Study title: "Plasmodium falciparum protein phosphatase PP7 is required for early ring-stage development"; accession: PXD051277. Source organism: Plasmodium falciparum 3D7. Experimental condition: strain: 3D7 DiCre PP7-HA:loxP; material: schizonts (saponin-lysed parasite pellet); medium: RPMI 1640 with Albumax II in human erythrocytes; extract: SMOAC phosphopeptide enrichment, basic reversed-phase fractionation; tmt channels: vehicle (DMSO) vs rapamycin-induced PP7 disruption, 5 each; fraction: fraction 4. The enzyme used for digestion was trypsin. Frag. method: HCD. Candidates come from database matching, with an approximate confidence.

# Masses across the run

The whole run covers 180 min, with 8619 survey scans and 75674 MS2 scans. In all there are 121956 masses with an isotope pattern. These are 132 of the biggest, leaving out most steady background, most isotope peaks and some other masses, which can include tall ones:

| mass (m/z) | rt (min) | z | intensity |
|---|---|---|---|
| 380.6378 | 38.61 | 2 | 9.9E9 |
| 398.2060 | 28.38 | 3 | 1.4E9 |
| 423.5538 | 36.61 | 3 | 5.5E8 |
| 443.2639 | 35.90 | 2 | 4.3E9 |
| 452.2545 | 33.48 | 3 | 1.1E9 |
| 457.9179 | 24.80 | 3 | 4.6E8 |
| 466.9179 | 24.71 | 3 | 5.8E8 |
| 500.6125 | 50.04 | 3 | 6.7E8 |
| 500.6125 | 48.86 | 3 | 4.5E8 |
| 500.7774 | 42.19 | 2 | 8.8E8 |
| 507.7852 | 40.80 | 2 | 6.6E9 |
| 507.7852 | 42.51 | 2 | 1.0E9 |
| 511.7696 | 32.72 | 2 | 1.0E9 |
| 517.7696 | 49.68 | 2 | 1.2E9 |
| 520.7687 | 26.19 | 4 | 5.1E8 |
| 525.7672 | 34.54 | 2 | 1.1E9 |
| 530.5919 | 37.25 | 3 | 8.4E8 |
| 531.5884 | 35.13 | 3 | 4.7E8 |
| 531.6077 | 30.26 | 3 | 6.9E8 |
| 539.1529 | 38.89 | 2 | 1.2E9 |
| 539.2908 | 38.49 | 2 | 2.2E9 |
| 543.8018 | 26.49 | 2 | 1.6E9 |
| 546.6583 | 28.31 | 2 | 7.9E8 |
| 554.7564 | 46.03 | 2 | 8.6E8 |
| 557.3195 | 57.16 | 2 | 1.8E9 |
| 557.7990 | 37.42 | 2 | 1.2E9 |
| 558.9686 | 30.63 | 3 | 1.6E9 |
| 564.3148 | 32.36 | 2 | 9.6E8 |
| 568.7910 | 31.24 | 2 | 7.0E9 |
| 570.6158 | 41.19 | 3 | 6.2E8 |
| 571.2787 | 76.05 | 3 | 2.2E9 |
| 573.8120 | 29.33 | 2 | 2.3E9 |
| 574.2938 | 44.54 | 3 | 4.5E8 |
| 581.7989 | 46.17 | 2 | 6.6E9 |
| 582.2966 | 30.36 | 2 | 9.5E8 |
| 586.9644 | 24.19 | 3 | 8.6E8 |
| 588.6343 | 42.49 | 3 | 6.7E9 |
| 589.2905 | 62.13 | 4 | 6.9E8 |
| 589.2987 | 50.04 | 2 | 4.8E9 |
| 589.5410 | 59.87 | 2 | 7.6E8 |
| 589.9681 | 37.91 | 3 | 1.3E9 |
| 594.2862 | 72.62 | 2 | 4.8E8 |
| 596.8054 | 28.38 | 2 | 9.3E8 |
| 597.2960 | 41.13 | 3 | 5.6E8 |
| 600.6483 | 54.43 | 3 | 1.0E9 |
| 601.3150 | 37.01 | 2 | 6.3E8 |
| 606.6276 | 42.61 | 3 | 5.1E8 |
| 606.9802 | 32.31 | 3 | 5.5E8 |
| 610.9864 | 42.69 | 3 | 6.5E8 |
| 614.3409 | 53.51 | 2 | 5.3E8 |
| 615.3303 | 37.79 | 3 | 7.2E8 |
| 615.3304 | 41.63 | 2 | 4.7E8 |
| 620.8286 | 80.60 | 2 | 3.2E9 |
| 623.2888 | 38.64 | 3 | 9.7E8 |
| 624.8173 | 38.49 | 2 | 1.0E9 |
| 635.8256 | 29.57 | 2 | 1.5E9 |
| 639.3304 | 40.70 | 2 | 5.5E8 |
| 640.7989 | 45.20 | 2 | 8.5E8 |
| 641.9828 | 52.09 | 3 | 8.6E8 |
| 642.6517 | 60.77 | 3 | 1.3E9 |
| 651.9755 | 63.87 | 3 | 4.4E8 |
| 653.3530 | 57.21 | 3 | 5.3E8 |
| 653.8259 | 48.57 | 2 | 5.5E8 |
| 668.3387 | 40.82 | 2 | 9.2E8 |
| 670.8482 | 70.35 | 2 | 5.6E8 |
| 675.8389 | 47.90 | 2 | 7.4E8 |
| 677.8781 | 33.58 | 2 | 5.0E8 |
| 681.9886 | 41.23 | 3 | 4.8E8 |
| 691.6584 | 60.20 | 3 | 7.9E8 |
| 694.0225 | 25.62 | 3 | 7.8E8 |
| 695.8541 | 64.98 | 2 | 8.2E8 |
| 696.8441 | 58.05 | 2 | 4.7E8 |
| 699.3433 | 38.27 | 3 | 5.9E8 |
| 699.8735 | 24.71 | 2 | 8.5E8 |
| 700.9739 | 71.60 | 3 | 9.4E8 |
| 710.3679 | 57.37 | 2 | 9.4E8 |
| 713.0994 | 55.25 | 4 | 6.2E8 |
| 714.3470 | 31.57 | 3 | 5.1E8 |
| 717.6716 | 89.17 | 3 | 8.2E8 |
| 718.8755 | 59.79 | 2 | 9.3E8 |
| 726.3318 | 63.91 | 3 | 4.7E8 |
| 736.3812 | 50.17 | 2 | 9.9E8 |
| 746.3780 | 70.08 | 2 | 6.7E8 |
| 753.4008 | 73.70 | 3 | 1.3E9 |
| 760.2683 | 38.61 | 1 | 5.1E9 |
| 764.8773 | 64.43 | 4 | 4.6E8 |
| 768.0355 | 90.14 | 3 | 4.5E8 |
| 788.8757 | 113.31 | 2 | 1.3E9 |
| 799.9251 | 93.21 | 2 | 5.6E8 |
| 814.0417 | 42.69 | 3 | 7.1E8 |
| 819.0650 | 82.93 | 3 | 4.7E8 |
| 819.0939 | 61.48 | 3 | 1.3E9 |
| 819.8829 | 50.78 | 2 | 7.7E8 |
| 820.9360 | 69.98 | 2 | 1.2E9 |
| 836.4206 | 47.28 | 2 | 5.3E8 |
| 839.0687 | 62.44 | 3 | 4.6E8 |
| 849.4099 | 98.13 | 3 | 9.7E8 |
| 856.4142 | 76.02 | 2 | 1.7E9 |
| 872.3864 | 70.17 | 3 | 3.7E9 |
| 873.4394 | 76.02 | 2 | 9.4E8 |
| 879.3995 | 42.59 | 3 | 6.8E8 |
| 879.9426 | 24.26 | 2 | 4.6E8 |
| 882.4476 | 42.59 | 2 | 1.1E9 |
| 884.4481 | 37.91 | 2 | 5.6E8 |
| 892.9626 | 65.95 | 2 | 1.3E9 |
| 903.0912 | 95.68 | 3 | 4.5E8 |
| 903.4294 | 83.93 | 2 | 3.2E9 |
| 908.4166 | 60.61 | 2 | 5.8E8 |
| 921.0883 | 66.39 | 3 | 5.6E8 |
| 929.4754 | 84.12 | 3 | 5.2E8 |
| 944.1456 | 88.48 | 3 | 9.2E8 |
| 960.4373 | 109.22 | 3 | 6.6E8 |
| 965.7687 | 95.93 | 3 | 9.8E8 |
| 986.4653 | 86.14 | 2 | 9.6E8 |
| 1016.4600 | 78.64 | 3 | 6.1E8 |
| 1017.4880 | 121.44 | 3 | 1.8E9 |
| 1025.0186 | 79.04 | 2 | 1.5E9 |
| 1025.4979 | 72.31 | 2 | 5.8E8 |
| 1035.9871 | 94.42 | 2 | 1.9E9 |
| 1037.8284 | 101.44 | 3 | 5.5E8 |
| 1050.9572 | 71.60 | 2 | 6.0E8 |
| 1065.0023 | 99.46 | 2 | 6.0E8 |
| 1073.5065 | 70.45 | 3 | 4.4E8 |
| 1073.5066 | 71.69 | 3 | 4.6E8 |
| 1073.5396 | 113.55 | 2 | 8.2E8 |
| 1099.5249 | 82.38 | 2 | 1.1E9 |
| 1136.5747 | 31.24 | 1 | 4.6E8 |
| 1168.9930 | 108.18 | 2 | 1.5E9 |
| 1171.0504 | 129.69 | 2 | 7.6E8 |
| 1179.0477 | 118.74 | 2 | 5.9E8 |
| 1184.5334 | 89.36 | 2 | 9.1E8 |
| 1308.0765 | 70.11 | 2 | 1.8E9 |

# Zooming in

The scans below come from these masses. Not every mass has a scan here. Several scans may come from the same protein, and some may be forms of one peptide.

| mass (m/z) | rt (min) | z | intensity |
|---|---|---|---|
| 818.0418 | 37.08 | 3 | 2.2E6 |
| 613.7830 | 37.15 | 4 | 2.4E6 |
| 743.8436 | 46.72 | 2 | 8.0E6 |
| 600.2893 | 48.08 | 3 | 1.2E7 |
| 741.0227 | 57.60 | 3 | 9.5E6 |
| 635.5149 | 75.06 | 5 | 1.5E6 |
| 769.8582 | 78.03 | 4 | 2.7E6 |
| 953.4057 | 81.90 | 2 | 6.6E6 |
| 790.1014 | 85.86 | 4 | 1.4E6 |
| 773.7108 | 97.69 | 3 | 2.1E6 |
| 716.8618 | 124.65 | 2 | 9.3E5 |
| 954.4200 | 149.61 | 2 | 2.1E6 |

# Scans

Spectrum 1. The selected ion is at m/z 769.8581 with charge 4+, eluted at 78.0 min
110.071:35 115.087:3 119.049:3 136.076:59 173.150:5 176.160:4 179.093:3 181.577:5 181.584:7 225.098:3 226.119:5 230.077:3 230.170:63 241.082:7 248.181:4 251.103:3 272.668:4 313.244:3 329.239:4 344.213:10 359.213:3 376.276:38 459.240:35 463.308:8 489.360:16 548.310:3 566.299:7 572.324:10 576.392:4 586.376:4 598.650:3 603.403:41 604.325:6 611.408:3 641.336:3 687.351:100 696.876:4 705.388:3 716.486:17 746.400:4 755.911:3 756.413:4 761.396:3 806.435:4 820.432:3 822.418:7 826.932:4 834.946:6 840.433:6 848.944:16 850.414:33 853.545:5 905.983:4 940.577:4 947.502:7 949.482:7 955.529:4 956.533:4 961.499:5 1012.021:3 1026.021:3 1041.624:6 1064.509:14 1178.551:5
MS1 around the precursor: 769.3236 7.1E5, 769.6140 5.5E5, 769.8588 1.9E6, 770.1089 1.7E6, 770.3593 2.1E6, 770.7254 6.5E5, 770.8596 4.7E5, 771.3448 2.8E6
Candidate sequences:
#1 [TMT6plex]-NDIDYVDNYM[Oxidation]DS[Phospho]HQTSHINLK[TMT6plex] 80%
#2 [TMT6plex]-NDIDYVDNY[Phospho]M[Oxidation]DSHQTSHINLK[TMT6plex] 15%
From: Uncharacterized protein (PF3D7_1339700, A0A5K1K969)
Assigned peaks (top candidate): 376.276 y1; 489.360 y2; 603.403 y3; 716.486 y4; 853.545 y5; 940.577 y6; 1041.624 y7; 344.213 b1; 459.240 b2; 572.324 b3; 687.351 b4; 850.414 b5; 949.482 b6; 1064.509 b7; 1178.551 b8; 586.376 y3-17; 822.418 a5; 225.098 int. SH; 230.077 int. DN; 110.071 immonium H; 136.076 immonium Y; 230.170 whole tag

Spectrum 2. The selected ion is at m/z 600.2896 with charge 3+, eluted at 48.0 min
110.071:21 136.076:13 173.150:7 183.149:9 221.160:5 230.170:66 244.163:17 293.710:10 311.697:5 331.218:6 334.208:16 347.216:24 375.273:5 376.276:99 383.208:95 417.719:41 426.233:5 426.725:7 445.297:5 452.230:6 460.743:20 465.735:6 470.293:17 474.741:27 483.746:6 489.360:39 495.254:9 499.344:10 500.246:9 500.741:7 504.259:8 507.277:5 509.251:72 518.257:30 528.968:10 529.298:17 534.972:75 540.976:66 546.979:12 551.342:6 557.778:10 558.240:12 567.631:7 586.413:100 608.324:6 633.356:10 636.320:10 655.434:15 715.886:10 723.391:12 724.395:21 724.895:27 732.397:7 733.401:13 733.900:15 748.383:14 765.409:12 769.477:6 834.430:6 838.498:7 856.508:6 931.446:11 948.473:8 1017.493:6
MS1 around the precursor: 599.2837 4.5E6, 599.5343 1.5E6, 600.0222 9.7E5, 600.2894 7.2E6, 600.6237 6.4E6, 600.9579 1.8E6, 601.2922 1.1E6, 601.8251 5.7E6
Candidate sequences:
#1 [TMT6plex]-TRYDS[Phospho]NS[Phospho]PIK[TMT6plex] 99%
From: Uncharacterized protein (PF3D7_1339700, A0A5K1K969)
Assigned peaks: 376.276 y1; 489.360 y2; 586.413 y3; 293.710 y3^2+; 331.218 b1; 244.163 b2^2+; 765.409 b4; 383.208 b4^2+; 655.434 y4-98; 769.477 y5-98; 470.293 b2-17; 633.356 b3-17; 748.383 b4-17; 834.430 b5-98; 417.719 b5-98^2+; 948.473 b6-98; 474.741 b6-98^2+; 558.240 b7-98^2+; 567.631 prec-98^3+; 136.076 immonium Y; 230.170 whole tag

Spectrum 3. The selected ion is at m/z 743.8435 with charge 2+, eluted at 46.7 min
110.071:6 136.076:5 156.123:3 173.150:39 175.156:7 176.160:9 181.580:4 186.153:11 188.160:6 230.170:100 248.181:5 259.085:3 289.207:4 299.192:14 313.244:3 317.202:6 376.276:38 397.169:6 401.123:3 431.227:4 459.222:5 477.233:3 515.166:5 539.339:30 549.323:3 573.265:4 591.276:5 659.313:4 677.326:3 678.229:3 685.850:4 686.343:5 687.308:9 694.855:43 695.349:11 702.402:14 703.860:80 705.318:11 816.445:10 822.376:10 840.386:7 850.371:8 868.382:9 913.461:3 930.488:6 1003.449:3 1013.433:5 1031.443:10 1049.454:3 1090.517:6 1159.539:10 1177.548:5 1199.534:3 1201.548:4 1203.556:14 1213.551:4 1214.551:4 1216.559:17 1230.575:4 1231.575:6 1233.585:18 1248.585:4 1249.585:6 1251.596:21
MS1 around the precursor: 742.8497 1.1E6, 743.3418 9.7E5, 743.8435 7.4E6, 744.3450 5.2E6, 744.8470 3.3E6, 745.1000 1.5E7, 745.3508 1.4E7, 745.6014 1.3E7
Candidate sequences:
#1 [TMT6plex]-S[Phospho]C[Carbamidomethyl]NNYYK[TMT6plex] 99%
From: Uncharacterized protein (PF3D7_1339700, A0A5K1K969)
Assigned peaks: 376.276 y1; 539.339 y2; 702.402 y3; 816.445 y4; 930.488 y5; 1090.517 y6; 397.169 b1; 913.461 y5-17; 459.222 b2-98; 573.265 b3-98; 687.308 b4-98; 850.371 b5-98; 1013.433 b6-98; 694.855 prec-98^2+; 136.076 immonium Y; 230.170 whole tag

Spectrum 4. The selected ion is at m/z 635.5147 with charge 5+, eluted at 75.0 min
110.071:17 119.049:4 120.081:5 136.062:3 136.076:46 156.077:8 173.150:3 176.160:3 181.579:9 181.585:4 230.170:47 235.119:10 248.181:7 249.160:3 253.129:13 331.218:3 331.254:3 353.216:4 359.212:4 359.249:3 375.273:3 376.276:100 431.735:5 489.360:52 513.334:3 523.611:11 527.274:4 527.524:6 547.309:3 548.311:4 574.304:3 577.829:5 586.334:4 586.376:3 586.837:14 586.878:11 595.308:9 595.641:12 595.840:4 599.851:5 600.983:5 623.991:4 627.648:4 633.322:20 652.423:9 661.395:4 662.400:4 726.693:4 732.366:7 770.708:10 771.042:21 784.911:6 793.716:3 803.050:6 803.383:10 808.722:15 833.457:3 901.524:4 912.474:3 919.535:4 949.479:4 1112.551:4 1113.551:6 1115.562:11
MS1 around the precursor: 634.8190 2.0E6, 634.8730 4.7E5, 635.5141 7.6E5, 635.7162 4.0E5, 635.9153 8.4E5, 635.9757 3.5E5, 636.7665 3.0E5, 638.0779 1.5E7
Candidate sequences:
#1 [TMT6plex]-TNENHK[TMT6plex]RDDTNNIS[Phospho]DDNYIK[TMT6plex] 85%
#2 [TMT6plex]-TNENHK[TMT6plex]RDDT[Phospho]NNISDDNYIK[TMT6plex] 5%
From: Uncharacterized protein (PF3D7_1339700, A0A5K1K969)
Assigned peaks (top candidate): 376.276 y1; 489.360 y2; 652.423 y3; 331.218 b1; 574.304 b3; 784.911 b9^2+; 523.611 b9^3+; 595.308 b11^3+; 949.479 b12^2+; 633.322 b12^3+; 359.249 y1-17; 110.071 immonium H; 136.076 immonium Y; 230.170 whole tag; 595.641 b11^3+ 13C

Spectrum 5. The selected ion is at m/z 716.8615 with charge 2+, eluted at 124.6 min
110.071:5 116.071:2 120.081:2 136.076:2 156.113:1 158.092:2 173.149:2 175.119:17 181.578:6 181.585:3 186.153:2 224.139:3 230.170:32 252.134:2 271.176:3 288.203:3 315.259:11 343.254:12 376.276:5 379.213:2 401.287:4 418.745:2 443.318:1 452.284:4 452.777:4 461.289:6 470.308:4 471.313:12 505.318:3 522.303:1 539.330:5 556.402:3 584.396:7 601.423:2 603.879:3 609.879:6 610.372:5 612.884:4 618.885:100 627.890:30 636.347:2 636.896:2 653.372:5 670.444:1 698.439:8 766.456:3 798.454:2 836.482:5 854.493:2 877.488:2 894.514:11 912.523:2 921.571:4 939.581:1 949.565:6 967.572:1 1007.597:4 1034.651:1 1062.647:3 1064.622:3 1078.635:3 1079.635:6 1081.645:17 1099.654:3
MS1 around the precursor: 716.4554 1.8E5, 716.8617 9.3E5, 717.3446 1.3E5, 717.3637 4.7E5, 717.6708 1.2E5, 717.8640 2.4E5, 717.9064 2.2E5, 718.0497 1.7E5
Candidate sequences:
#1 [TMT6plex]-IQLNS[Phospho]S[Phospho]LIR 99%
From: Uncharacterized protein (PF3D7_1339700, A0A5K1K969)
Assigned peaks: 175.119 y1; 288.203 y2; 401.287 y3; 343.254 b1; 471.313 b2; 584.396 b3; 698.439 b4; 158.092 y1-17; 271.176 y2-17; 470.308 y4-98; 315.259 a1; 443.318 a2; 556.402 a3; 670.444 a4; 230.170 whole tag

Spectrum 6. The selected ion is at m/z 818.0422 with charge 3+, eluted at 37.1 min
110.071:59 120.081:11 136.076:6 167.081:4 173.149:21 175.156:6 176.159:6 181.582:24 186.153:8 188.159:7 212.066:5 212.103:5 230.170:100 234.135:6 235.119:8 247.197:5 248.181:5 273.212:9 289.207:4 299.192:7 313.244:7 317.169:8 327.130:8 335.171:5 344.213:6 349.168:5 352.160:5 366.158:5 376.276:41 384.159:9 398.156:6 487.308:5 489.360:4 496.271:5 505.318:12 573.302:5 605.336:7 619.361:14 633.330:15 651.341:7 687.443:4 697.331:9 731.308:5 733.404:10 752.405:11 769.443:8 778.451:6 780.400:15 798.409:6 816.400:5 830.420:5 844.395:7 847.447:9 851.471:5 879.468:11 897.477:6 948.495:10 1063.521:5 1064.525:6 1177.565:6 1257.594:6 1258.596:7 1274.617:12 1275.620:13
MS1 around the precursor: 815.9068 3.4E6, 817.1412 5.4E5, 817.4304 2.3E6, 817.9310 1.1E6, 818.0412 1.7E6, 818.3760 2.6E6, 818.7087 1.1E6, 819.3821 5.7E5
Candidate sequences:
#1 [TMT6plex]-S[Phospho]M[Oxidation]NHFVHPNDTNNNEK[TMT6plex] 99%
From: Uncharacterized protein (PF3D7_1339700, A0A5K1K969)
Assigned peaks: 376.276 y1; 505.318 y2; 619.361 y3; 733.404 y4; 847.447 y5; 948.495 y6; 1063.521 y7; 1177.565 y8; 1274.617 y9; 398.156 b4^2+; 487.308 y2-18; 830.420 y5-17; 1257.594 y9-17; 697.331 b4-98; 731.308 b4-64; 349.168 b4-98^2+; 844.395 b5-98; 327.130 int. PND; 110.071 immonium H; 120.081 immonium F; 230.170 whole tag; 1064.525 y7 13C; 1258.596 y9-17 13C; 1275.620 y9 13C

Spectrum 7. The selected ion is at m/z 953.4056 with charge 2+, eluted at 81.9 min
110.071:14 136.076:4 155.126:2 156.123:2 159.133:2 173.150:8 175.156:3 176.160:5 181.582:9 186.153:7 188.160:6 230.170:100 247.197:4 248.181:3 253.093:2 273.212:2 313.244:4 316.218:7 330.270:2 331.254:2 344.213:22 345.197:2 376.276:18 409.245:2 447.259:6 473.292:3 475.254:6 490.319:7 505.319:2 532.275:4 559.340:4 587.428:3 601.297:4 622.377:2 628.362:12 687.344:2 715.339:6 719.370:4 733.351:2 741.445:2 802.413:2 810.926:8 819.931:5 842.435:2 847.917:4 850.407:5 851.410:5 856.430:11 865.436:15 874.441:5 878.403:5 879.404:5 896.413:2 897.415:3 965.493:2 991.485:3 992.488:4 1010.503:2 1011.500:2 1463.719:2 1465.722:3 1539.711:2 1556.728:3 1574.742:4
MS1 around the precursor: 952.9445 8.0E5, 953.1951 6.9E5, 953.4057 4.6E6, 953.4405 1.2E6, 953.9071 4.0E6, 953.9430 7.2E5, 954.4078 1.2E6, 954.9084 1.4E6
Candidate sequences:
#1 [TMT6plex]-NMGS[Phospho]NYIC[Carbamidomethyl]S[Phospho]NK[TMT6plex] 99%
From: Uncharacterized protein (PF3D7_1339700, A0A5K1K969)
Assigned peaks: 376.276 y1; 490.319 y2; 344.213 b1; 475.254 b2; 532.275 b3; 473.292 y2-17; 559.340 y3-98; 719.370 y4-98; 601.297 b4-98; 715.339 b5-98; 878.403 b6-98; 991.485 b7-98; 316.218 a1; 447.259 a2; 136.076 immonium Y; 230.170 whole tag; 879.404 b6-98 13C

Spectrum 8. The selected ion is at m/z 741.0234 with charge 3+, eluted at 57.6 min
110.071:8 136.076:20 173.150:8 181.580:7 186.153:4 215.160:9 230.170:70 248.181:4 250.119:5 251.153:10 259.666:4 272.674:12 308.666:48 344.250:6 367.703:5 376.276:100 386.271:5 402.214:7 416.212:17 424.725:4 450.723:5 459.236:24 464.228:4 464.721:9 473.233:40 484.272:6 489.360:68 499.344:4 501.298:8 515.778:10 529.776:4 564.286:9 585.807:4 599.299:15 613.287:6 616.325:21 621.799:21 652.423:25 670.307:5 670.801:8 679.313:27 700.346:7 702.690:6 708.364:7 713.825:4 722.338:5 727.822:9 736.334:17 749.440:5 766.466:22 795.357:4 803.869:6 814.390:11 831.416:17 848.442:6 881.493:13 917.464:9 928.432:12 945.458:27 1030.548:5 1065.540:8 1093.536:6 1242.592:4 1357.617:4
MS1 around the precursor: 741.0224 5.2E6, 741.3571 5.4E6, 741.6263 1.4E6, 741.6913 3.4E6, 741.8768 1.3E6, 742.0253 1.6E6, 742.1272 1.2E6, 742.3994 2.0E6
Relative to scan 4, the neutral mass is about 952.49 Da lighter. Recurring here: scan 4's y1, y2 and y3. Moved by the same mass, divided by the ion's charge: scan 4's b9^2+ to 308.666 (b3^2+ here), b12^2+ to 473.233 (b6^2+ here).
Candidate sequences:
#1 [TMT6plex]-RDDTNNIS[Phospho]DDNYIK[TMT6plex] 99%
From: Uncharacterized protein (PF3D7_1339700, A0A5K1K969)
Assigned peaks: 376.276 y1; 489.360 y2; 652.423 y3; 766.466 y4; 881.493 y5; 386.271 b1; 501.298 b2; 251.153 b2^2+; 616.325 b3; 308.666 b3^2+; 831.416 b5; 416.212 b5^2+; 945.458 b6; 473.233 b6^2+; 529.776 b7^2+; 749.440 y4-17; 1065.540 y7-98; 484.272 b2-17; 599.299 b3-17; 700.346 b4-17; 814.390 b5-17; 928.432 b6-17; 464.228 b6-18^2+; 464.721 b6-17^2+; 564.286 b8-98^2+; 1242.592 b9-98; 621.799 b9-98^2+; 1357.617 b10-98; 679.313 b10-98^2+; 736.334 b11-98^2+; 917.464 a6; 708.364 prec-98^3+; 136.076 immonium Y; 230.170 whole tag

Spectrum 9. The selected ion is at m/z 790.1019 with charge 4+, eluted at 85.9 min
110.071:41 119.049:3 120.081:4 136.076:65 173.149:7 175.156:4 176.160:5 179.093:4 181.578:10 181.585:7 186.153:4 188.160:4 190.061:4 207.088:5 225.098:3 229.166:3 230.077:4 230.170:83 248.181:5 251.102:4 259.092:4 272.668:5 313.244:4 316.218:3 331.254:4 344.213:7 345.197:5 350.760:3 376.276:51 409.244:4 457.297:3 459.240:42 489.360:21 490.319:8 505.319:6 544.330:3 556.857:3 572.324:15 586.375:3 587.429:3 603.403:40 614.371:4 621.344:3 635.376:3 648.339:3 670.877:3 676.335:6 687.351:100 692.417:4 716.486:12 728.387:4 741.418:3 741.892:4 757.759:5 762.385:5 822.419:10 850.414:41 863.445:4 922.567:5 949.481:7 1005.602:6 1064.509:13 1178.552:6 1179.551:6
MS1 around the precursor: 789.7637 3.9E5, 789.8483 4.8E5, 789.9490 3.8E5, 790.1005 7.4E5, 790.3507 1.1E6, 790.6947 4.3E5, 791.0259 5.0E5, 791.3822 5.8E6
Candidate sequences:
#1 [TMT6plex]-NDIDYVDNYM[Oxidation]DS[Phospho]HQTS[Phospho]HINLK[TMT6plex] isolated at M+1 35%
#2 [TMT6plex]-NDIDYVDNYM[Oxidation]DSHQT[Phospho]S[Phospho]HINLK[TMT6plex] isolated at M+1 25%
#3 [TMT6plex]-NDIDYVDNY[Phospho]M[Oxidation]DSHQTS[Phospho]HINLK[TMT6plex] isolated at M+1 20%
#4 [TMT6plex]-NDIDYVDNYM[Oxidation]DS[Phospho]HQT[Phospho]SHINLK[TMT6plex] isolated at M+1 10%
From: Uncharacterized protein (PF3D7_1339700, A0A5K1K969)
Assigned peaks (top candidate): 376.276 y1; 489.360 y2; 603.403 y3; 716.486 y4; 344.213 b1; 459.240 b2; 572.324 b3; 687.351 b4; 850.414 b5; 949.481 b6; 1064.509 b7; 1178.552 b8; 586.375 y3-17; 922.567 y6-98; 316.218 a1; 544.330 a3; 822.419 a5; 230.077 int. DN; 110.071 immonium H; 136.076 immonium Y; 230.170 whole tag; 1179.551 b8 13C

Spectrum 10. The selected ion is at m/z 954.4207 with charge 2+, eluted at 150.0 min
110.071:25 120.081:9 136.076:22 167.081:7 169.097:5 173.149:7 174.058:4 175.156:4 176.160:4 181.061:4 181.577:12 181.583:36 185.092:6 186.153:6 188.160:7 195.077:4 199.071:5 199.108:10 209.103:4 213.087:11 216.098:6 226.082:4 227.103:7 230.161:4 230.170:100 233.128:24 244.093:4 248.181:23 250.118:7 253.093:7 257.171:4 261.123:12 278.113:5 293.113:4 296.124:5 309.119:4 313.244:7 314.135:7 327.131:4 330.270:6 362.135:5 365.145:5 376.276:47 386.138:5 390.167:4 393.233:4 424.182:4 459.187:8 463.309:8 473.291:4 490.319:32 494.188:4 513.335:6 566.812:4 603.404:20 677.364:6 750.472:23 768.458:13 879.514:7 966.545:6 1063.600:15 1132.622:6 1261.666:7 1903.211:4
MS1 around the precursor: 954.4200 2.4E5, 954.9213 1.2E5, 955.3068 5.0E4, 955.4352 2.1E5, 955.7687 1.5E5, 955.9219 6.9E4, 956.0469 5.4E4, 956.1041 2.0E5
Candidate sequences:
#1 [Acetyl]-MDPYES[Phospho]PSEFLNK[TMT6plex] 99%
From: Uncharacterized protein (PF3D7_1339700, A0A5K1K969)
Assigned peaks: 376.276 y1; 490.319 y2; 603.404 y3; 750.472 y4; 879.514 y5; 966.545 y6; 1063.600 y7; 174.058 b1; 386.138 b3; 473.291 y2-17; 1132.622 y8-98; 566.812 y8-98^2+; 1261.666 y9-98; 296.124 int. PSE-18; 314.135 int. PSE; 390.167 int. PYE; 120.081 immonium F; 136.076 immonium Y; 230.170 whole tag

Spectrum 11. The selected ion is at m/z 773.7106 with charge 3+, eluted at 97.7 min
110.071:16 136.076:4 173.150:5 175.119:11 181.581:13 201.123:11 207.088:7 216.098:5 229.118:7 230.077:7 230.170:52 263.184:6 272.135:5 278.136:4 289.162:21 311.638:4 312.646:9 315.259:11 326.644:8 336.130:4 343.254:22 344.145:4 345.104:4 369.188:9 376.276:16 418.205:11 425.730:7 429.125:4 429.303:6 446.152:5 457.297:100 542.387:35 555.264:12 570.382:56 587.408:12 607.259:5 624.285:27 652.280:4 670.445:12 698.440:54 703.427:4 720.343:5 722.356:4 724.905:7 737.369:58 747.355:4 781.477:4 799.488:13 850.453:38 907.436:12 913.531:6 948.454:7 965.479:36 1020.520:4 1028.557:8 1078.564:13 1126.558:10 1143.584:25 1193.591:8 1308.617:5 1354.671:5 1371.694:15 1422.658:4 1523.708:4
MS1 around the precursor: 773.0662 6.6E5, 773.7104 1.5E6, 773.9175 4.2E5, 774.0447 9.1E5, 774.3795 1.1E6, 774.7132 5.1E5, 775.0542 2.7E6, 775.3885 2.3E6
Candidate sequences:
#1 [TMT6plex]-LNIQTNDDLDILS[Phospho]HENR 99%
From: Uncharacterized protein (PF3D7_1339700, A0A5K1K969)
Assigned peaks: 175.119 y1; 289.162 y2; 418.205 y3; 555.264 y4; 278.136 y4^2+; 343.254 b1; 457.297 b2; 570.382 b3; 698.440 b4; 799.488 b5; 913.531 b6; 1028.557 b7; 1143.584 b8; 1371.694 b10; 272.135 y2-17; 624.285 y5-98; 312.646 y5-98^2+; 737.369 y6-98; 369.188 y6-98^2+; 850.453 y7-98; 425.730 y7-98^2+; 965.479 y8-98; 1078.564 y9-98; 1193.591 y10-98; 1308.617 y11-98; 1422.658 y12-98; 1523.708 y13-98; 781.477 b5-18; 1126.558 b8-17; 1354.671 b10-17; 315.259 a1; 429.303 a2; 542.387 a3; 670.445 a4; 201.123 int. DL-28; 216.098 int. TN; 229.118 int. DL; 230.077 int. ND; 344.145 int. DDL; 345.104 int. NDD; 446.152 int. TNDD; 110.071 immonium H; 230.170 whole tag

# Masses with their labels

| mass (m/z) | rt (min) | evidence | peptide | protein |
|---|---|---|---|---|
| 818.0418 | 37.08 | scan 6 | [TMT6plex]-S[Phospho]M[Oxidation]NHFVHPNDTNNNEK[TMT6plex] | Uncharacterized protein (A0A5K1K969) |
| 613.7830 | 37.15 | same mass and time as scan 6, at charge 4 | [TMT6plex]-S[Phospho]M[Oxidation]NHFVHPNDTNNNEK[TMT6plex] | Uncharacterized protein (A0A5K1K969) |
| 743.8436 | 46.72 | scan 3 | [TMT6plex]-S[Phospho]C[Carbamidomethyl]NNYYK[TMT6plex] | Uncharacterized protein (A0A5K1K969) |
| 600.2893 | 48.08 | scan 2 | [TMT6plex]-TRYDS[Phospho]NS[Phospho]PIK[TMT6plex] | Uncharacterized protein (A0A5K1K969) |
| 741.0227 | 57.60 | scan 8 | [TMT6plex]-RDDTNNIS[Phospho]DDNYIK[TMT6plex] | Uncharacterized protein (A0A5K1K969) |
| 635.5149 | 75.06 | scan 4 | [TMT6plex]-TNENHK[TMT6plex]RDDTNNIS[Phospho]DDNYIK[TMT6plex] (site uncertain) | Uncharacterized protein (A0A5K1K969) |
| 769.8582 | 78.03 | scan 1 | [TMT6plex]-NDIDYVDNYM[Oxidation]DS[Phospho]HQTSHINLK[TMT6plex] (site uncertain) | Uncharacterized protein (A0A5K1K969) |
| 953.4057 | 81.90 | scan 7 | [TMT6plex]-NMGS[Phospho]NYIC[Carbamidomethyl]S[Phospho]NK[TMT6plex] | Uncharacterized protein (A0A5K1K969) |
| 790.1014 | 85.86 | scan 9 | [TMT6plex]-NDIDYVDNYM[Oxidation]DS[Phospho]HQTS[Phospho]HINLK[TMT6plex] isolated at M+1 (site uncertain) | Uncharacterized protein (A0A5K1K969) |
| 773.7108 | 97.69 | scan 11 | [TMT6plex]-LNIQTNDDLDILS[Phospho]HENR | Uncharacterized protein (A0A5K1K969) |
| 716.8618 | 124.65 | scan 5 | [TMT6plex]-IQLNS[Phospho]S[Phospho]LIR | Uncharacterized protein (A0A5K1K969) |
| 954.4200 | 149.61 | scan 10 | [Acetyl]-MDPYES[Phospho]PSEFLNK[TMT6plex] | Uncharacterized protein (A0A5K1K969) |

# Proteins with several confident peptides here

- Scans 1, 2, 3, 4, 5, 6, 7, 8, 9, 10 and 11: 10 peptides of Uncharacterized protein (PF3D7_1339700, A0A5K1K969). These scans cover residues 1-13, 697-716, 977-993, 1107-1127, 1255-1263, 1311-1327, 1412-1427 and 1564-1574 of its 1936 residues.